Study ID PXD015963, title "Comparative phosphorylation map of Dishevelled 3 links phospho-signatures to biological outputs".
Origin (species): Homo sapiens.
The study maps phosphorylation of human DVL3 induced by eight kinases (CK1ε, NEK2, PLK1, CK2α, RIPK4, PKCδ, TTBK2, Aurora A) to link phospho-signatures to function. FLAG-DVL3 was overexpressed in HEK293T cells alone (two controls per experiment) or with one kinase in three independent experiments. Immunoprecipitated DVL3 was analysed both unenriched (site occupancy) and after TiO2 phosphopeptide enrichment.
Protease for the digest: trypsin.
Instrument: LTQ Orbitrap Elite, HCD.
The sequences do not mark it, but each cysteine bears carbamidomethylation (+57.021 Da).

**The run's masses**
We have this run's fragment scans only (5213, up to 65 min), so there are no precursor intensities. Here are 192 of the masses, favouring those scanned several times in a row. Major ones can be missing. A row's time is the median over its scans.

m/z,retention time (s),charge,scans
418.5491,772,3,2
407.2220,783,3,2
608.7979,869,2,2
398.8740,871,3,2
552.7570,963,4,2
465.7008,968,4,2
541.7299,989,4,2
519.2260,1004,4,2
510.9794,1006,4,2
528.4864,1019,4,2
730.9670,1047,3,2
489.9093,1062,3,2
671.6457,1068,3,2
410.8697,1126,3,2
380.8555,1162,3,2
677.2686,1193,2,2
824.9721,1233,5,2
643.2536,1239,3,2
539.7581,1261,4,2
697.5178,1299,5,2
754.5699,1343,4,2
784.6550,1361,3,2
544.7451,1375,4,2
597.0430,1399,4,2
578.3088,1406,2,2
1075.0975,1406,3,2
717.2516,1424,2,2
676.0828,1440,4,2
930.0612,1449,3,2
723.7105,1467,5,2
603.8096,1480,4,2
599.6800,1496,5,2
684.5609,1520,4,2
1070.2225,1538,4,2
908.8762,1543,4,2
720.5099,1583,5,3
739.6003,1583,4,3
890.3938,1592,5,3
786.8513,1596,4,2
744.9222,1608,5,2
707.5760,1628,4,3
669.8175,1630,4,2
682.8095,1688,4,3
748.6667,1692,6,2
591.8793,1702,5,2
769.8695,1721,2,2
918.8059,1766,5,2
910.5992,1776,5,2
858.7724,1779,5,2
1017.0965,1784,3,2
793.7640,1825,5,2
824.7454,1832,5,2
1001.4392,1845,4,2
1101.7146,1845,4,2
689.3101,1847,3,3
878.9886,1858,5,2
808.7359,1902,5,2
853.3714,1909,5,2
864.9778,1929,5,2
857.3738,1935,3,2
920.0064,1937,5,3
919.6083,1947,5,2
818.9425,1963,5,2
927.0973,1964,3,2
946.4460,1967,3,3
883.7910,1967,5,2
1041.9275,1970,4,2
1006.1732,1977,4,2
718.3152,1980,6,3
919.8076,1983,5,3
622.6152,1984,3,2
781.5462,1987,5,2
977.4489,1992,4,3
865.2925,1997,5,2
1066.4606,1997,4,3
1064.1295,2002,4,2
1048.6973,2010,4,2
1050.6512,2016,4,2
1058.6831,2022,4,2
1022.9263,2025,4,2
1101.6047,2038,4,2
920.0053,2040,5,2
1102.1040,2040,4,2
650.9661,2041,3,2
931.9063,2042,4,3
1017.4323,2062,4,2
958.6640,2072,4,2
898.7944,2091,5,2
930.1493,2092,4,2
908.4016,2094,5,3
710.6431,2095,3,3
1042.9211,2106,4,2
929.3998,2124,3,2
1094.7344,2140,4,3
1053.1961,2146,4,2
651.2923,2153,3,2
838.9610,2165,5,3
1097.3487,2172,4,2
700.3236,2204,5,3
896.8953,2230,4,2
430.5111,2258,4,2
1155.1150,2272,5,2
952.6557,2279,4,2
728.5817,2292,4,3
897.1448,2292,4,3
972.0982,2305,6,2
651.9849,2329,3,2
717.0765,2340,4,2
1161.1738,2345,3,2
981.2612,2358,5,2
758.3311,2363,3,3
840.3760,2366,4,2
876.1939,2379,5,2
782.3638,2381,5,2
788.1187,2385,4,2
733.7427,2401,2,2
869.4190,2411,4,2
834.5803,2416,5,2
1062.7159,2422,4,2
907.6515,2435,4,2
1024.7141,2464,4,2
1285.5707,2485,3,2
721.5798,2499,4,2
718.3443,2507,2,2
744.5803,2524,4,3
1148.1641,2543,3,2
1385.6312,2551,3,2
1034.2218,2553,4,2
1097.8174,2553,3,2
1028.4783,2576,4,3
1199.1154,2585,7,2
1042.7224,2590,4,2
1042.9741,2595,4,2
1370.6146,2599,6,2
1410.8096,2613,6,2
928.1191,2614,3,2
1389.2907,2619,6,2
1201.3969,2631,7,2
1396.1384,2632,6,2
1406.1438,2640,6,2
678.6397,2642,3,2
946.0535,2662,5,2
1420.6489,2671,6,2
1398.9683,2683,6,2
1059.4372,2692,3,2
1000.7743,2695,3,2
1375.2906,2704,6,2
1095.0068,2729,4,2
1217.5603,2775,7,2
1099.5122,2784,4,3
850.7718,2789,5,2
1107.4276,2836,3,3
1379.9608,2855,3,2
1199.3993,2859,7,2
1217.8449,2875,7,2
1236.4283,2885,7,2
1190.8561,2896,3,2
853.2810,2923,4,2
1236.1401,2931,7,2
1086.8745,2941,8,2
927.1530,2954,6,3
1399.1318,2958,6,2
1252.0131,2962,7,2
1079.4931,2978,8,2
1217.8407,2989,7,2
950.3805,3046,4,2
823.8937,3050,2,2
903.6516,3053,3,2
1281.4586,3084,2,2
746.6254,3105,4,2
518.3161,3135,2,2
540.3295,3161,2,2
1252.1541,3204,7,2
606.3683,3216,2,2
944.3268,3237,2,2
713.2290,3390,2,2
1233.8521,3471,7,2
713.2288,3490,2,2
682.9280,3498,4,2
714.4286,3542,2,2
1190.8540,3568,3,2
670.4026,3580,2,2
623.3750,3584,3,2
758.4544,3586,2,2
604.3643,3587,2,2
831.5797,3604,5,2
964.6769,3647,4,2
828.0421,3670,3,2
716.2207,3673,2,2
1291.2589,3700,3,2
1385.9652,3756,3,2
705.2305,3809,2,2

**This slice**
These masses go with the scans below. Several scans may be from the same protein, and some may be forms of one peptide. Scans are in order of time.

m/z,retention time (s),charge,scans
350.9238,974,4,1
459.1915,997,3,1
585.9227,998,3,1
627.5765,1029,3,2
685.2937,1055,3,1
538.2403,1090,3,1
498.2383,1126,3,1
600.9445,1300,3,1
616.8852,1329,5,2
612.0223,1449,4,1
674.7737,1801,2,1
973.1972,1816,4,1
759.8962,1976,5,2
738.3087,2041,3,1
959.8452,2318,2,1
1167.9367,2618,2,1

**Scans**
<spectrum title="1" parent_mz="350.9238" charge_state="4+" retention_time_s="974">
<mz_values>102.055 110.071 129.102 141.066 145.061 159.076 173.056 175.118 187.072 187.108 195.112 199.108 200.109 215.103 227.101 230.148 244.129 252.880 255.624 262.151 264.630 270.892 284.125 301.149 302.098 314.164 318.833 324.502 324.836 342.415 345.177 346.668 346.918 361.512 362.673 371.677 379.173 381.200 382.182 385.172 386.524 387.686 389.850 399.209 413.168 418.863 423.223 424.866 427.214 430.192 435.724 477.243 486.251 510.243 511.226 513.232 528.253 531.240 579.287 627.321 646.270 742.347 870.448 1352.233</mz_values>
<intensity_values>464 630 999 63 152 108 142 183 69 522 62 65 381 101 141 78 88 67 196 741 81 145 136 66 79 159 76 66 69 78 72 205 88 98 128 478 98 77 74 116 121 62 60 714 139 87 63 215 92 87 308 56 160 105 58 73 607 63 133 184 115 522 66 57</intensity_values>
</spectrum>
Peptide candidates:
  KDGETKDVEHSR [very strong, 99%]
Protein: Serine protease FAM111B (FAM111B, Q6SJ93)
Assigned peaks:
m/z 175.118: y1
m/z 262.151: y2
m/z 399.209: y3
m/z 200.109: y3^2+
m/z 528.253: y4
m/z 264.630: y4^2+
m/z 627.321: y5
m/z 314.164: y5^2+
m/z 742.347: y6
m/z 371.677: y6^2+
m/z 870.448: y7
m/z 435.724: y7^2+
m/z 486.251: y8^2+
m/z 324.502: y8^3+
m/z 579.287: y10^2+
m/z 386.524: y10^3+
m/z 424.866: y11^3+
m/z 244.129: b2
m/z 301.149: b3
m/z 430.192: b4
m/z 531.240: b5
m/z 387.686: b7^2+
m/z 381.200: y3-H2O
m/z 382.182: y3-NH3
m/z 510.243: y4-H2O
m/z 511.226: y4-NH3
m/z 255.624: y4-H2O^2+
m/z 362.673: y6-H2O^2+
m/z 427.214: y7-NH3^2+
m/z 477.243: y8-H2O^2+
m/z 227.101: b2-NH3
m/z 284.125: b3-NH3
m/z 413.168: b4-NH3
m/z 513.232: b5-H2O
m/z 379.173: b7-NH3^2+
m/z 346.668: p-NH3^4+
m/z 145.061: internal DG-CO
m/z 159.076: internal GE-CO
m/z 173.056: internal DG
m/z 187.072: internal GE
m/z 187.108: internal DV-CO
m/z 215.103: internal DV
m/z 230.148: internal TK
m/z 302.098: internal DGE
m/z 345.177: internal TKD
m/z 102.055: immonium E
m/z 110.071: immonium H
m/z 324.836: y8^3+ M+1
m/z 346.918: p-NH3^4+ M+1

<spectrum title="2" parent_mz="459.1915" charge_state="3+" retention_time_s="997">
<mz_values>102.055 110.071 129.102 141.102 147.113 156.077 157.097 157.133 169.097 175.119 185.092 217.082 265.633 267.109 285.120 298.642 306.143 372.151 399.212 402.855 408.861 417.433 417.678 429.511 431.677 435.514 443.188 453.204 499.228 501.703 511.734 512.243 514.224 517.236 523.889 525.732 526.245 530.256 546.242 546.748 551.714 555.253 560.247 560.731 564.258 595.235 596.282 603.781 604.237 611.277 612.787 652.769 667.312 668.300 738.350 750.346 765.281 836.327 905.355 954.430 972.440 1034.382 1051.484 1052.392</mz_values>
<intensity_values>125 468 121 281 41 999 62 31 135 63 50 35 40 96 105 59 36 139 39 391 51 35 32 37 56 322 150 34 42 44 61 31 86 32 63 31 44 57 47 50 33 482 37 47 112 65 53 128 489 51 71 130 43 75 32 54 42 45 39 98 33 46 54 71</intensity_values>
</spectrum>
Peptide candidates:
  APSERS[Phospho]GPAASEH [strong, 90%]
  APS[Phospho]ERSGPAASEH [very weak, 5%]
Protein: Segment polarity protein dishevelled homolog DVL-3 (DVL3, Q92997)
Assigned peaks (first sequence):
m/z 156.077: y1
m/z 285.120: y2
m/z 372.151: y3
m/z 443.188: y4
m/z 514.224: y5
m/z 611.277: y6
m/z 306.143: y6^2+
m/z 668.300: y7
m/z 560.731: y10^2+
m/z 604.237: y11^2+
m/z 652.769: y12^2+
m/z 435.514: y12^3+
m/z 169.097: b2
m/z 431.677: b8^2+
m/z 267.109: y2-H2O
m/z 511.734: y10-H3PO4^2+
m/z 551.714: y10-H2O^2+
m/z 555.253: y11-H3PO4^2+
m/z 595.235: y11-H2O^2+
m/z 603.781: y12-H3PO4^2+
m/z 667.312: b7-H3PO4
m/z 141.102: a2
m/z 157.097: internal PS-CO
m/z 185.092: internal PS
m/z 217.082: internal SE
m/z 102.055: immonium E
m/z 110.071: immonium H

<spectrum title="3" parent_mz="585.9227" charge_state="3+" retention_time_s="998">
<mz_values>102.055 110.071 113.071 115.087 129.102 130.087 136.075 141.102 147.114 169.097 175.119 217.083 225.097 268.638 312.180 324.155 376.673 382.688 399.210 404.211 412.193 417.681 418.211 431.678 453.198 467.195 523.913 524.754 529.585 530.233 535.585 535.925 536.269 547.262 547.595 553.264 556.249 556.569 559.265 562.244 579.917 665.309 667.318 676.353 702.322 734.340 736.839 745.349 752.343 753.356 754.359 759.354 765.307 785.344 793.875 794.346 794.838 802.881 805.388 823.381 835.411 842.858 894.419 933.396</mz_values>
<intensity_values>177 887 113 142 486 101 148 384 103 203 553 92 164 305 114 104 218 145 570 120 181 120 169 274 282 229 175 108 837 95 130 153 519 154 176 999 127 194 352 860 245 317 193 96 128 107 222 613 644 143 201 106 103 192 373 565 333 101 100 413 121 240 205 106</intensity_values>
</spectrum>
Relative to scan 2, this peptide measures about 380.19 Da heavier. The peaks in common include that scan's b2 and b8^2+. Moved by the same mass: scan 2's y1 to 536.269 (y4 here), y2 to 665.309 (y5 here), y3 to 752.343 (y6 here), y4 to 823.381 (y7 here), y5 to 894.419 (y8 here).
Peptide candidates:
  APSERS[Phospho]GPAASEHSHR [strong, 90%]
  APS[Phospho]ERSGPAASEHSHR [very weak, 5%]
Protein: Segment polarity protein dishevelled homolog DVL-3 (DVL3, Q92997)
Assigned peaks (first sequence):
m/z 175.119: y1
m/z 312.180: y2
m/z 399.210: y3
m/z 536.269: y4
m/z 268.638: y4^2+
m/z 665.309: y5
m/z 752.343: y6
m/z 376.673: y6^2+
m/z 823.381: y7
m/z 412.193: y7^2+
m/z 894.419: y8
m/z 524.754: y10^2+
m/z 794.346: y14^2+
m/z 842.858: y15^2+
m/z 562.244: y15^3+
m/z 169.097: b2
m/z 765.307: b7
m/z 431.678: b8^2+
m/z 933.396: b9
m/z 467.195: b9^2+
m/z 324.155: y5-H2O^2+
m/z 734.340: y6-H2O
m/z 559.265: y11-H3PO4^2+
m/z 745.349: y14-H3PO4^2+
m/z 785.344: y14-H2O^2+
m/z 793.875: y15-H3PO4^2+
m/z 667.318: b7-H3PO4
m/z 382.688: b8-H3PO4^2+
m/z 835.411: b9-H3PO4
m/z 418.211: b9-H3PO4^2+
m/z 141.102: a2
m/z 553.264: p-H3PO4^3+
m/z 579.917: p-H2O^3+
m/z 217.083: internal SE
m/z 225.097: internal HS
m/z 102.055: immonium E
m/z 110.071: immonium H

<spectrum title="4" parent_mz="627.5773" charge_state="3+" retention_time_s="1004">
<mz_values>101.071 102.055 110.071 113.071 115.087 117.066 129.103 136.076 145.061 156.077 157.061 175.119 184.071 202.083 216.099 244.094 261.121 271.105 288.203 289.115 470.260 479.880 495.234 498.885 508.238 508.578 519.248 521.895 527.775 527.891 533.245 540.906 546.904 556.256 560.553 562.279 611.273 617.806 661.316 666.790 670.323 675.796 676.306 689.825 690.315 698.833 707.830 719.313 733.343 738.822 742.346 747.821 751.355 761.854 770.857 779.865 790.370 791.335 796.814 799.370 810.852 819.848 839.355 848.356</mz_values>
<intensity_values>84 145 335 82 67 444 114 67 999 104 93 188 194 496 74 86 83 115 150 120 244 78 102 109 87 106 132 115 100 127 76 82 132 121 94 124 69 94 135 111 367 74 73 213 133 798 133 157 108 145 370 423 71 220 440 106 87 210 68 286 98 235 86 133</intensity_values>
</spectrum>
Peptide candidates:
  SGGSGSES[Phospho]DHTTRSS[Phospho]LR [weak, 45%]
  SGGSGSES[Phospho]DHTTRS[Phospho]SLR [very weak, 20%]
  SGGSGSES[Phospho]DHTT[Phospho]RSSLR [very weak, 15%]
  SGGSGSES[Phospho]DHT[Phospho]TRSSLR [very weak, 15%]
Protein: Segment polarity protein dishevelled homolog DVL-3 (DVL3, Q92997)
Assigned peaks (first sequence):
m/z 175.119: y1
m/z 288.203: y2
m/z 519.248: y8^2+
m/z 796.814: y13^2+
m/z 560.553: y14^3+
m/z 145.061: b2
m/z 202.083: b3
m/z 289.115: b4
m/z 470.260: y8-H3PO4^2+
m/z 527.775: y9-H3PO4^2+
m/z 611.273: y10-H3PO4^2+
m/z 675.796: y11-H3PO4^2+
m/z 719.313: y12-H3PO4^2+
m/z 747.821: y13-H3PO4^2+
m/z 791.335: y14-H3PO4^2+
m/z 819.848: y15-H3PO4^2+
m/z 848.356: y16-H3PO4^2+
m/z 184.071: b3-H2O
m/z 271.105: b4-H2O
m/z 117.066: a2
m/z 261.121: a4
m/z 102.055: immonium E
m/z 110.071: immonium H

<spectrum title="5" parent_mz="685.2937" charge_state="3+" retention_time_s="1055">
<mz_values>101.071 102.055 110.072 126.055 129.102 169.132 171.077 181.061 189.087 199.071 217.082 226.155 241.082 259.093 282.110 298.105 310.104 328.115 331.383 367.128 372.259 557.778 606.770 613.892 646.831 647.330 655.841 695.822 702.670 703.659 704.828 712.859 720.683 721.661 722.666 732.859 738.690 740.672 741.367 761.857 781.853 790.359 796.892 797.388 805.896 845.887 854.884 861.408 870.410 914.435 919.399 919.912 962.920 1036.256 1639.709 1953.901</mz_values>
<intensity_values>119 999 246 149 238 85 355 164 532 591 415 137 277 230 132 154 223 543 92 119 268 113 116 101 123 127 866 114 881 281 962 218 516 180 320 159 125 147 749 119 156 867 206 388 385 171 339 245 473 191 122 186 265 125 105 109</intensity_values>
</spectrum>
Peptide candidates:
  ESEEGNPVRGSEEDS[Phospho]PKK [strong, 85%]
  ESEEGNPVRGS[Phospho]EEDSPKK [very weak, 5%]
Protein: 17S U2 SnRNP complex component HTATSF1 (HTATSF1, O43719)
Assigned peaks (first sequence):
m/z 372.259: y3
m/z 606.770: y10^2+
m/z 704.828: y12^2+
m/z 761.857: y13^2+
m/z 790.359: y14^2+
m/z 854.884: y15^2+
m/z 919.399: y16^2+
m/z 962.920: y17^2+
m/z 217.082: b2
m/z 129.102: y1-H2O
m/z 557.778: y10-H3PO4^2+
m/z 655.841: y12-H3PO4^2+
m/z 695.822: y12-H2O^2+
m/z 712.859: y13-H3PO4^2+
m/z 741.367: y14-H3PO4^2+
m/z 781.853: y14-NH3^2+
m/z 805.896: y15-H3PO4^2+
m/z 845.887: y15-H2O^2+
m/z 870.410: y16-H3PO4^2+
m/z 199.071: b2-H2O
m/z 328.115: b3-H2O
m/z 102.055: a1
m/z 189.087: a2
m/z 226.155: internal PK
m/z 241.082: internal EE-H2O
m/z 259.093: internal EE

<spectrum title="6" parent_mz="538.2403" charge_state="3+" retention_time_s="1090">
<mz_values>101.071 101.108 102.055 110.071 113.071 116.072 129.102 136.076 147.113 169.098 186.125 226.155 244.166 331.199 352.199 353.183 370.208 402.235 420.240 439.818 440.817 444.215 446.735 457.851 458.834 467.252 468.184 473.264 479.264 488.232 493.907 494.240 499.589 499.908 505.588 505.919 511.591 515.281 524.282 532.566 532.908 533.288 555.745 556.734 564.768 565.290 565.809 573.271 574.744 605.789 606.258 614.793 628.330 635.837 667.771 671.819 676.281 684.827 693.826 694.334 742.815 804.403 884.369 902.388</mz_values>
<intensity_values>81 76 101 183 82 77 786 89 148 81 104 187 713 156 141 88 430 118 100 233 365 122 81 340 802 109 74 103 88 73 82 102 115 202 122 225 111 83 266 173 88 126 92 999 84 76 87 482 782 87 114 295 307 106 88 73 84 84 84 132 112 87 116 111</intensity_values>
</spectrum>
Peptide candidates:
  KGTT[Phospho]PPRS[Phospho]PEASPK [strong, 95%]
Protein: Junctophilin-1 (JPH1, Q9HDC5)
Assigned peaks:
m/z 147.113: y1
m/z 244.166: y2
m/z 331.199: y3
m/z 402.235: y4
m/z 628.330: y6
m/z 573.271: y10^2+
m/z 742.815: y13^2+
m/z 186.125: b2
m/z 468.184: b4
m/z 129.102: y1-H2O
m/z 226.155: y2-H2O
m/z 524.282: y10-H3PO4^2+
m/z 564.768: y10-NH3^2+
m/z 614.793: y11-H3PO4^2+
m/z 693.826: y13-H3PO4^2+
m/z 169.098: b2-NH3
m/z 370.208: b4-H3PO4
m/z 444.215: b8-H3PO4^2+
m/z 676.281: b12-H2O^2+
m/z 684.827: b13-H3PO4^2+
m/z 101.108: a1
m/z 505.588: p-H3PO4^3+
m/z 532.566: p-NH3^3+
m/z 102.055: immonium E

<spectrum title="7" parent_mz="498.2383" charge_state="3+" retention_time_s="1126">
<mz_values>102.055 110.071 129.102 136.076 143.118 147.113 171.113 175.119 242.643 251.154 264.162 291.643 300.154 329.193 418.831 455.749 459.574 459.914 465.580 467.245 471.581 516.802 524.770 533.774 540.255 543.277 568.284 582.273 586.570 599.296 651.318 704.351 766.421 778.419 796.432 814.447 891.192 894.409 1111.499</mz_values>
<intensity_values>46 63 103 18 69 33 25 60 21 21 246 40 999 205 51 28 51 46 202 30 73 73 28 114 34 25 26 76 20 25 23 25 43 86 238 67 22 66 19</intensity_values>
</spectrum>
Peptide candidates:
  RRGNDPLTSS[Phospho]PGR [moderate, 80%]
  RRGNDPLTS[Phospho]SPGR [very weak, 10%]
Protein: DNA replication licensing factor MCM2 (MCM2, P49736)
Assigned peaks (first sequence):
m/z 175.119: y1
m/z 329.193: y3
m/z 894.409: y8
m/z 242.643: b4^2+
m/z 599.296: b5
m/z 300.154: b5^2+
m/z 455.749: b8^2+
m/z 796.432: y8-H3PO4
m/z 467.245: b4-NH3
m/z 582.273: b5-NH3
m/z 291.643: b5-NH3^2+
m/z 533.774: b10-H3PO4^2+
m/z 465.580: p-H3PO4^3+

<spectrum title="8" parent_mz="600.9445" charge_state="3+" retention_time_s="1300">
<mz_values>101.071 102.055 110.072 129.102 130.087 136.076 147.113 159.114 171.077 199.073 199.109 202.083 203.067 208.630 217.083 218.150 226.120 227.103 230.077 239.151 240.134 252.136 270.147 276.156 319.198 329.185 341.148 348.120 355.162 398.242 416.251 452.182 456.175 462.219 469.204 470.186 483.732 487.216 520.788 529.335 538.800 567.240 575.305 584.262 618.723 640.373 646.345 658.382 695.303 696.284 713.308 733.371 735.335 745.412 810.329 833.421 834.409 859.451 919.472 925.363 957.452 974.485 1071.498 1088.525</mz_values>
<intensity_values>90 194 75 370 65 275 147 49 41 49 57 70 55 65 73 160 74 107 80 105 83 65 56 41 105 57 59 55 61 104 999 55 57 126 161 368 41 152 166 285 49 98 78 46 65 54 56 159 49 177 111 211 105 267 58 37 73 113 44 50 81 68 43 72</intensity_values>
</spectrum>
Peptide candidates:
  QKDDPENDNSELPTAK [very strong, 99%]
Protein: Ubiquitin carboxyl-terminal hydrolase 7 (USP7, Q93009)
Assigned peaks:
m/z 147.113: y1
m/z 218.150: y2
m/z 319.198: y3
m/z 416.251: y4
m/z 208.630: y4^2+
m/z 529.335: y5
m/z 658.382: y6
m/z 745.412: y7
m/z 859.451: y8
m/z 974.485: y9
m/z 1088.525: y10
m/z 487.216: b4
m/z 584.262: b5
m/z 713.308: b6
m/z 129.102: y1-H2O
m/z 130.087: y1-NH3
m/z 398.242: y4-H2O
m/z 640.373: y6-H2O
m/z 957.452: y9-NH3
m/z 1071.498: y10-NH3
m/z 239.151: b2-H2O
m/z 240.134: b2-NH3
m/z 355.162: b3-NH3
m/z 469.204: b4-H2O
m/z 470.186: b4-NH3
m/z 567.240: b5-NH3
m/z 695.303: b6-H2O
m/z 696.284: b6-NH3
m/z 810.329: b7-NH3
m/z 925.363: b8-NH3
m/z 101.071: a1
m/z 199.073: internal SE-H2O
m/z 199.109: internal PT
m/z 202.083: internal NS
m/z 217.083: internal SE
m/z 227.103: internal PE
m/z 230.077: internal ND
m/z 252.136: internal PTA-H2O
m/z 270.147: internal PTA
m/z 341.148: internal PEN
m/z 456.175: internal DPEN
m/z 102.055: immonium E

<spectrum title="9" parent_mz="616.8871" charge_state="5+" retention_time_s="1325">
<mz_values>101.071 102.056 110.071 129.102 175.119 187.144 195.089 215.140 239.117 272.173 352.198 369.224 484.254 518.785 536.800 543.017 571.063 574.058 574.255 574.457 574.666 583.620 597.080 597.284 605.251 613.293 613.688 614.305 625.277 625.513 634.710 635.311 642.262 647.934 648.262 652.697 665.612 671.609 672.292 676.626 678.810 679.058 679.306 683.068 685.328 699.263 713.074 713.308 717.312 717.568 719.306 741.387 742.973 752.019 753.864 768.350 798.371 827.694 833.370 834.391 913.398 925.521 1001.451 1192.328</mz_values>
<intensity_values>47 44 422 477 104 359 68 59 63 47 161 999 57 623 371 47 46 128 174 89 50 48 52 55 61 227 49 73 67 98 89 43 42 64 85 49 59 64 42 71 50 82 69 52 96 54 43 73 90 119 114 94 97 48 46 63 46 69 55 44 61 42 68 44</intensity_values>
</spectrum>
Peptide candidates:
  TLHTEDTDHQHTASHGEEEALKEDPPR [strong, 90%]
Protein: GATOR2 complex protein WDR59 (WDR59, Q6PJI9)
Assigned peaks:
m/z 175.119: y1
m/z 272.173: y2
m/z 369.224: y3
m/z 484.254: y4
m/z 613.293: y5
m/z 741.387: y6
m/z 925.521: y8
m/z 685.328: y12^2+
m/z 753.864: y13^2+
m/z 574.058: y25^5+
m/z 215.140: b2
m/z 352.198: b3
m/z 798.371: b7
m/z 913.398: b8
m/z 719.306: b19^3+
m/z 742.973: b20^3+
m/z 679.306: b6-H2O
m/z 187.144: a2
m/z 195.089: internal HG
m/z 101.071: immonium Q
m/z 102.056: immonium E
m/z 110.071: immonium H
m/z 574.255: y25^5+ M+1
m/z 574.457: y25^5+ M+2

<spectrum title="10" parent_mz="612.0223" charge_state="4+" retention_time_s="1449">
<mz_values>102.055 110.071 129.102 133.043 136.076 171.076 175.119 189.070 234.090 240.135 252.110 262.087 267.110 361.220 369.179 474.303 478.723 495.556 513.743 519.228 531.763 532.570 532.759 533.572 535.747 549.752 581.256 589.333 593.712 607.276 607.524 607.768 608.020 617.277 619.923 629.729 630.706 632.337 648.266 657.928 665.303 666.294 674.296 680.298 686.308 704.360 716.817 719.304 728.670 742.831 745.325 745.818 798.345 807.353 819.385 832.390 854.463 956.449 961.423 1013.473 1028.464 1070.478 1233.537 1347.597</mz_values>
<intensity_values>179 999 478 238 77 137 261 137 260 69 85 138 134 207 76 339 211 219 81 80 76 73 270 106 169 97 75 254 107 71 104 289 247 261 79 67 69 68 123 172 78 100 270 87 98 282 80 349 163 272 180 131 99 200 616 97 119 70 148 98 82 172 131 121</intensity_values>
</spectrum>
Peptide candidates:
  CTKEEAIEHNYGGHDDDLSVR [very strong, 99%]
Protein: Ubiquitin carboxyl-terminal hydrolase 7 (USP7, Q93009)
Assigned peaks:
m/z 175.119: y1
m/z 361.220: y3
m/z 474.303: y4
m/z 589.333: y5
m/z 704.360: y6
m/z 819.385: y7
m/z 956.449: y8
m/z 478.723: y8^2+
m/z 1013.473: y9
m/z 1070.478: y10
m/z 535.747: y10^2+
m/z 1233.537: y11
m/z 617.277: y11^2+
m/z 1347.597: y12
m/z 674.296: y12^2+
m/z 742.831: y13^2+
m/z 495.556: y13^3+
m/z 807.353: y14^2+
m/z 1028.464: y18^2+
m/z 728.670: y19^3+
m/z 262.087: b2
m/z 519.228: b4
m/z 648.266: b5
m/z 719.304: b6
m/z 832.390: b7
m/z 961.423: b8
m/z 549.752: b9^2+
m/z 716.817: b12^2+
m/z 745.325: b13^2+
m/z 581.256: b15^3+
m/z 657.928: b17^3+
m/z 665.303: y12-H2O^2+
m/z 798.345: y14-H2O^2+
m/z 133.043: a1
m/z 234.090: a2
m/z 607.524: p-H2O^4+
m/z 607.768: p-NH3^4+
m/z 252.110: internal HN
m/z 267.110: internal EH
m/z 102.055: immonium E
m/z 110.071: immonium H
m/z 136.076: immonium Y
m/z 608.020: p-NH3^4+ M+1

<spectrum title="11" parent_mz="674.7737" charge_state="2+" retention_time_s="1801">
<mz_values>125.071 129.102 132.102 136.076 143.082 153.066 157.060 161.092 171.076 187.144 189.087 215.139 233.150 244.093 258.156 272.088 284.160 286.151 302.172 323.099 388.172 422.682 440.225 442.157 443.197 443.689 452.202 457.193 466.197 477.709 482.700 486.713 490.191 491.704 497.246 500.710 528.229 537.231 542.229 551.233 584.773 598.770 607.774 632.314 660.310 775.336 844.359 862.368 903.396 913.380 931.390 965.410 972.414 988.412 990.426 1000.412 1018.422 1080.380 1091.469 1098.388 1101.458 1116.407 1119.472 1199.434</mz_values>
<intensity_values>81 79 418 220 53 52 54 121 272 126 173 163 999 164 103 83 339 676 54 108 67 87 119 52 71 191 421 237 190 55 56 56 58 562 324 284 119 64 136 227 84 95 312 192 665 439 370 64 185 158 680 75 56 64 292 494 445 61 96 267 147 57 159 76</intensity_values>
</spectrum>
Peptide candidates:
  REPGGYDS[Phospho]SSTL [weak, 55%]
  REPGGYDSS[Phospho]STL [weak, 45%]
Protein: Segment polarity protein dishevelled homolog DVL-3 (DVL3, Q92997)
Assigned peaks (first sequence):
m/z 132.102: y1
m/z 233.150: y2
m/z 286.151: b2
m/z 440.225: b4
m/z 497.246: b5
m/z 660.310: b6
m/z 775.336: b7
m/z 388.172: b7^2+
m/z 1116.407: b10
m/z 215.139: y2-H2O
m/z 302.172: y3-H2O
m/z 844.359: b8-H3PO4
m/z 422.682: b8-H3PO4^2+
m/z 931.390: b9-H3PO4
m/z 466.197: b9-H3PO4^2+
m/z 1018.422: b10-H3PO4
m/z 1098.388: b10-H2O
m/z 1119.472: b11-H3PO4
m/z 1199.434: b11-H2O
m/z 258.156: a2
m/z 632.314: a6
m/z 161.092: internal ST-CO
m/z 171.076: internal ST-H2O
m/z 189.087: internal ST
m/z 490.191: internal PGGYD
m/z 136.076: immonium Y

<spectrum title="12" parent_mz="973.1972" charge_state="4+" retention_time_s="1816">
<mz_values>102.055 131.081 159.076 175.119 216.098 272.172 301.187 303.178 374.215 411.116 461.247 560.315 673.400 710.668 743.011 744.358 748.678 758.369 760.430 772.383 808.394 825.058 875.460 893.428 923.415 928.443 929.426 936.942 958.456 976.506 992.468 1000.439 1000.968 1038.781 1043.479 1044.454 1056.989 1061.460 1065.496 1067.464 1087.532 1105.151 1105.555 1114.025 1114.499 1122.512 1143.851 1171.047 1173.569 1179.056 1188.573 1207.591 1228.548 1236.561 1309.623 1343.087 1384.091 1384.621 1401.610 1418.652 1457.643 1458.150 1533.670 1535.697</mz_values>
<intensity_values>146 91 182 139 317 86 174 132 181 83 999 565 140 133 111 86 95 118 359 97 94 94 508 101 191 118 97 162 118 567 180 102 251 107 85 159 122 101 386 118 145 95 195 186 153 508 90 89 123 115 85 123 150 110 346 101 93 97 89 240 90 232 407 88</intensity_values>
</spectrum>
Peptide candidates:
  TGGIGDSRPPSFHPHAGGGSQENLDN[Ammonia-loss]DTETDSLVSAQR [moderate, 70%]
  anything else [very weak, 30%]
Protein: Segment polarity protein dishevelled homolog DVL-3 (DVL3, Q92997), if the peptide is right
Assigned peaks:
m/z 175.119: y1
m/z 303.178: y2
m/z 374.215: y3
m/z 461.247: y4
m/z 560.315: y5
m/z 673.400: y6
m/z 760.430: y7
m/z 875.460: y8
m/z 976.506: y9
m/z 1105.555: y10
m/z 1418.652: y13
m/z 1533.670: y14
m/z 159.076: b2
m/z 216.098: b3
m/z 744.358: b8
m/z 1309.623: b13
m/z 772.383: b15^2+
m/z 893.428: b19^2+
m/z 936.942: b20^2+
m/z 1000.968: b21^2+
m/z 1065.496: b22^2+
m/z 710.668: b22^3+
m/z 1122.512: b23^2+
m/z 748.678: b23^3+
m/z 1179.056: b24^2+
m/z 1236.561: b25^2+
m/z 1457.643: b29^2+
m/z 1143.851: b34^3+
m/z 1087.532: y10-H2O
m/z 1188.573: y11-H2O
m/z 1401.610: y13-NH3
m/z 1000.439: y18-H2O^2+
m/z 1044.454: y19-NH3^2+
m/z 928.443: b20-NH3^2+
m/z 992.468: b21-NH3^2+
m/z 1056.989: b22-NH3^2+
m/z 1384.091: b28-H2O^2+
m/z 1384.621: b28-NH3^2+
m/z 131.081: a2
m/z 102.055: immonium E
m/z 1458.150: b29^2+ M+1

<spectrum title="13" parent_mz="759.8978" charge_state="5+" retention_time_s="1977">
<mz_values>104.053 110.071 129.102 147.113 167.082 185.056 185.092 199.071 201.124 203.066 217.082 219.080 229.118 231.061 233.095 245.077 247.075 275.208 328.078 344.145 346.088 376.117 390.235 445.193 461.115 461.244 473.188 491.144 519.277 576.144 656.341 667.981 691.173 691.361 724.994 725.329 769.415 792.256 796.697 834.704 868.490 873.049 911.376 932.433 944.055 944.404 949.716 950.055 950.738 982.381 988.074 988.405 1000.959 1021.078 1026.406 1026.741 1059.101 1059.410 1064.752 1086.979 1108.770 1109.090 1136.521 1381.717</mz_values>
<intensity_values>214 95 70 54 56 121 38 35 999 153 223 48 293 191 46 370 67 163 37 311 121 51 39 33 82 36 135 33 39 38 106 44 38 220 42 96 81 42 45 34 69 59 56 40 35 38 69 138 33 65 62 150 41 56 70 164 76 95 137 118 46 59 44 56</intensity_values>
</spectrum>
Peptide candidates:
  DLDEMDDDDDDDDVGDHDDDHPGMEVVLHEDKK [very strong, 99%]
Protein: 116 kDa U5 small nuclear ribonucleoprotein component (EFTUD2, Q15029)
Assigned peaks:
m/z 147.113: y1
m/z 275.208: y2
m/z 390.235: y3
m/z 519.277: y4
m/z 656.341: y5
m/z 769.415: y6
m/z 868.490: y7
m/z 1381.717: y12
m/z 691.361: y12^2+
m/z 461.244: y12^3+
m/z 932.433: y16^2+
m/z 1000.959: y17^2+
m/z 1086.979: y19^2+
m/z 724.994: y19^3+
m/z 1136.521: y20^2+
m/z 834.704: y22^3+
m/z 873.049: y23^3+
m/z 911.376: y24^3+
m/z 949.716: y25^3+
m/z 988.074: y26^3+
m/z 1026.406: y27^3+
m/z 1064.752: y28^3+
m/z 229.118: b2
m/z 344.145: b3
m/z 473.188: b4
m/z 129.102: y1-H2O
m/z 201.124: a2
m/z 445.193: a4
m/z 203.066: internal DD-CO
m/z 217.082: internal DE-CO
m/z 219.080: internal MD-CO
m/z 231.061: internal DD
m/z 245.077: internal DE
m/z 247.075: internal MD
m/z 346.088: internal DDD
m/z 376.117: internal DEM
m/z 461.115: internal DDDD
m/z 491.144: internal DEMD
m/z 104.053: immonium M
m/z 110.071: immonium H
m/z 725.329: y19^3+ M+1
m/z 950.055: y25^3+ M+1
m/z 988.405: y26^3+ M+1
m/z 1026.741: y27^3+ M+1

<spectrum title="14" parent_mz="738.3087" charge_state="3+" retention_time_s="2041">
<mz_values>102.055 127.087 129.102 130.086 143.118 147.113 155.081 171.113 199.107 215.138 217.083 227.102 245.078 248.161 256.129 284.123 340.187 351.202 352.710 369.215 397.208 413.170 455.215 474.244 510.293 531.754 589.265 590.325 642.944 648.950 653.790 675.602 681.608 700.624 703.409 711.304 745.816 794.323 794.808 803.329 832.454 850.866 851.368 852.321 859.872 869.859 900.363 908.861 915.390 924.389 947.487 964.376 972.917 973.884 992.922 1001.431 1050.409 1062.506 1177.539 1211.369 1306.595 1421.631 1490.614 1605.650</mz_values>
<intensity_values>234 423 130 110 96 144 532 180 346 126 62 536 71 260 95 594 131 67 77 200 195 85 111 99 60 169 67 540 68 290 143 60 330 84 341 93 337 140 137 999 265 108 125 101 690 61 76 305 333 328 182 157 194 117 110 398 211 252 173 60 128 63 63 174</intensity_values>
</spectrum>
Peptide candidates:
  IGPELDS[Phospho]DEDDDELGRETK [very strong, 99%]
Protein: 116 kDa U5 small nuclear ribonucleoprotein component (EFTUD2, Q15029)
Assigned peaks:
m/z 147.113: y1
m/z 248.161: y2
m/z 590.325: y5
m/z 703.409: y6
m/z 832.454: y7
m/z 947.487: y8
m/z 474.244: y8^2+
m/z 1062.506: y9
m/z 531.754: y9^2+
m/z 1177.539: y10
m/z 589.265: y10^2+
m/z 653.790: y11^2+
m/z 711.304: y12^2+
m/z 794.808: y13^2+
m/z 852.321: y14^2+
m/z 908.861: y15^2+
m/z 681.608: y17^3+
m/z 1050.409: y18^2+
m/z 171.113: b2
m/z 397.208: b4
m/z 510.293: b5
m/z 129.102: y1-H2O
m/z 130.086: y1-NH3
m/z 1490.614: y13-H3PO4
m/z 745.816: y13-H3PO4^2+
m/z 1605.650: y14-H3PO4
m/z 803.329: y14-H3PO4^2+
m/z 859.872: y15-H3PO4^2+
m/z 924.389: y16-H3PO4^2+
m/z 964.376: y16-H2O^2+
m/z 972.917: y17-H3PO4^2+
m/z 1001.431: y18-H3PO4^2+
m/z 143.118: a2
m/z 369.215: a4
m/z 127.087: internal GP-CO
m/z 155.081: internal GP
m/z 199.107: internal PE-CO
m/z 217.083: internal DE-CO
m/z 227.102: internal PE
m/z 245.078: internal DE
m/z 284.123: internal GPE
m/z 340.187: internal PEL
m/z 455.215: internal PELD
m/z 102.055: immonium E

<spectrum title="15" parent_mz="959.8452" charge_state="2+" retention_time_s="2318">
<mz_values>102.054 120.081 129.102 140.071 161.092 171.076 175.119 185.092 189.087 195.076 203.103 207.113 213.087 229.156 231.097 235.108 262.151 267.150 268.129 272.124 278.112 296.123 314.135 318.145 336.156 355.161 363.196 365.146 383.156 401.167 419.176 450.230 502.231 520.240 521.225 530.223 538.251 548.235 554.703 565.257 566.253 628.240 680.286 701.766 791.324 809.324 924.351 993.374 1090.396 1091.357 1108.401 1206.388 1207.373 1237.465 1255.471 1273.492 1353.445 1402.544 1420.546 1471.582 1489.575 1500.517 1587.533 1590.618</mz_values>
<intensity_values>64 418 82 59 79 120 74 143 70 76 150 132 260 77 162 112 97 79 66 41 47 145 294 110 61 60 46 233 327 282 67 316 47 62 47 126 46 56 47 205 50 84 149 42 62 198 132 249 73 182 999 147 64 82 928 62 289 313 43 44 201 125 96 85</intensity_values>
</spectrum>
Peptide candidates:
  ETTSFFDS[Phospho]DEDDSTSR [very strong, 99%]
Protein: Segment polarity protein dishevelled homolog DVL-3 (DVL3, Q92997)
Assigned peaks:
m/z 175.119: y1
m/z 262.151: y2
m/z 363.196: y3
m/z 450.230: y4
m/z 565.257: y5
m/z 680.286: y6
m/z 809.324: y7
m/z 924.351: y8
m/z 1091.357: y9
m/z 1206.388: y10
m/z 1353.445: y11
m/z 1500.517: y12
m/z 1587.533: y13
m/z 231.097: b2
m/z 419.176: b4
m/z 566.253: b5
m/z 791.324: y7-H2O
m/z 993.374: y9-H3PO4
m/z 1108.401: y10-H3PO4
m/z 554.703: y10-H3PO4^2+
m/z 1255.471: y11-H3PO4
m/z 628.240: y11-H3PO4^2+
m/z 1402.544: y12-H3PO4
m/z 701.766: y12-H3PO4^2+
m/z 1489.575: y13-H3PO4
m/z 1590.618: y14-H3PO4
m/z 213.087: b2-H2O
m/z 314.135: b3-H2O
m/z 401.167: b4-H2O
m/z 548.235: b5-H2O
m/z 102.054: a1
m/z 203.103: a2
m/z 538.251: a5
m/z 161.092: internal TS-CO
m/z 171.076: internal TS-H2O
m/z 189.087: internal TS
m/z 207.113: internal SF-CO
m/z 235.108: internal SF
m/z 318.145: internal TSF-H2O
m/z 336.156: internal TSF
m/z 120.081: immonium F

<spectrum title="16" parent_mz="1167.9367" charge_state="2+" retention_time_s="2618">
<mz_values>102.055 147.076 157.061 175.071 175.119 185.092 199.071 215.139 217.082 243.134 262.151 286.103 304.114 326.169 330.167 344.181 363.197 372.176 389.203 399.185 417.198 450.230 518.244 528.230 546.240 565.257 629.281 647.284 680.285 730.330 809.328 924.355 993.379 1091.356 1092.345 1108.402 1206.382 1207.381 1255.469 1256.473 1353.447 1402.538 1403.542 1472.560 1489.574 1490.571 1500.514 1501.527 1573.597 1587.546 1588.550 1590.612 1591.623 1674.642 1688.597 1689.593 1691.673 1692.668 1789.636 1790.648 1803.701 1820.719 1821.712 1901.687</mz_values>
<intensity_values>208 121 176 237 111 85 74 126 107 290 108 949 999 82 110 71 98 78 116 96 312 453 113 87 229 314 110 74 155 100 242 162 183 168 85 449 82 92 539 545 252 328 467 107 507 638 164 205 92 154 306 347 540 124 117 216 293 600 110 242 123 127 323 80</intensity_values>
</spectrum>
Against scan 15, the neutral mass is about 416.18 Da heavier. Shared peaks include scan 15's y6, y7, y8, y9, y10, y11, y12 and y13. Shifted by that mass: scan 15's b2 to 647.284 (b6 here).
Peptide candidates:
  SSELETTSFFDS[Phospho]DEDDSTSR [very strong, 99%]
Protein: Segment polarity protein dishevelled homolog DVL-3 (DVL3, Q92997)
Assigned peaks:
m/z 175.119: y1
m/z 262.151: y2
m/z 363.197: y3
m/z 450.230: y4
m/z 565.257: y5
m/z 680.285: y6
m/z 809.328: y7
m/z 924.355: y8
m/z 1091.356: y9
m/z 1206.382: y10
m/z 1353.447: y11
m/z 1500.514: y12
m/z 1587.546: y13
m/z 1688.597: y14
m/z 1789.636: y15
m/z 175.071: b2
m/z 304.114: b3
m/z 417.198: b4
m/z 546.240: b5
m/z 647.284: b6
m/z 993.379: y9-H3PO4
m/z 1108.402: y10-H3PO4
m/z 1255.469: y11-H3PO4
m/z 1402.538: y12-H3PO4
m/z 1489.574: y13-H3PO4
m/z 1590.612: y14-H3PO4
m/z 1691.673: y15-H3PO4
m/z 1820.719: y16-H3PO4
m/z 157.061: b2-H2O
m/z 286.103: b3-H2O
m/z 399.185: b4-H2O
m/z 528.230: b5-H2O
m/z 629.281: b6-H2O
m/z 730.330: b7-H2O
m/z 147.076: a2
m/z 389.203: a4
m/z 518.244: a5
m/z 199.071: internal SE-H2O
m/z 215.139: internal EL-CO
m/z 217.082: internal SE
m/z 243.134: internal EL
m/z 326.169: internal LET-H2O
m/z 330.167: internal SEL
m/z 344.181: internal LET
m/z 372.176: internal ELE
m/z 102.055: immonium E
m/z 1207.381: y10 M+1
m/z 1256.473: y11-H3PO4 M+1
m/z 1403.542: y12-H3PO4 M+1
m/z 1490.571: y13-H3PO4 M+1
m/z 1501.527: y12 M+1
m/z 1591.623: y14-H3PO4 M+1
m/z 1689.593: y14 M+1

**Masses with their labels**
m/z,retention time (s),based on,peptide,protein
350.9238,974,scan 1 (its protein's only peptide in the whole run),KDGETKDVEHSR,FAM111B (rests on one peptide)
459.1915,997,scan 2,APSERS[Phospho]GPAASEH (site uncertain),DVL3
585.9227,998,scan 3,APSERS[Phospho]GPAASEHSHR (site uncertain),DVL3
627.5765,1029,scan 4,SGGSGSES[Phospho]DHTTRSS[Phospho]LR (site uncertain),DVL3
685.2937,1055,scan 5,ESEEGNPVRGSEEDS[Phospho]PKK (site uncertain),HTATSF1
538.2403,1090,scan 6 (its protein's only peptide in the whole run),KGTT[Phospho]PPRS[Phospho]PEASPK,JPH1 (rests on one peptide)
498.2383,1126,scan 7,RRGNDPLTSS[Phospho]PGR (site uncertain),MCM2
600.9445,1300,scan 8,QKDDPENDNSELPTAK,USP7
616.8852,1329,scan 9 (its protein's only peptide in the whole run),TLHTEDTDHQHTASHGEEEALKEDPPR,WDR59 (rests on one peptide)
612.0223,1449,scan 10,CTKEEAIEHNYGGHDDDLSVR,USP7
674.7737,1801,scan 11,REPGGYDS[Phospho]SSTL (site uncertain),DVL3
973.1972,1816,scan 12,TGGIGDSRPPSFHPHAGGGSQENLDN[Ammonia-loss]DTETDSLVSAQR (uncertain),"DVL3, if the peptide is right"
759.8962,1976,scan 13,DLDEMDDDDDDDDVGDHDDDHPGMEVVLHEDKK,EFTUD2
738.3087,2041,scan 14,IGPELDS[Phospho]DEDDDELGRETK,EFTUD2
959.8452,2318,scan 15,ETTSFFDS[Phospho]DEDDSTSR,DVL3
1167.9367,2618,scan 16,SSELETTSFFDS[Phospho]DEDDSTSR,DVL3

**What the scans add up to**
- Scans 2, 3, 4, 11, 15 and 16: 6 peptides of Segment polarity protein dishevelled homolog DVL-3 (DVL3, Q92997). These scans cover residues 168-179, 181-200, 598-614 and 620-635 of its 716 residues. Scan 12 may belong here too.
- Scans 8 and 10: 2 peptides of Ubiquitin carboxyl-terminal hydrolase 7 (USP7, Q93009). These scans cover residues 488-508 and 769-784 of its 1102 residues.
- Scans 13 and 14: 2 peptides of 116 kDa U5 small nuclear ribonucleoprotein component (EFTUD2, Q15029). These scans cover residues 13-64 of its 972 residues.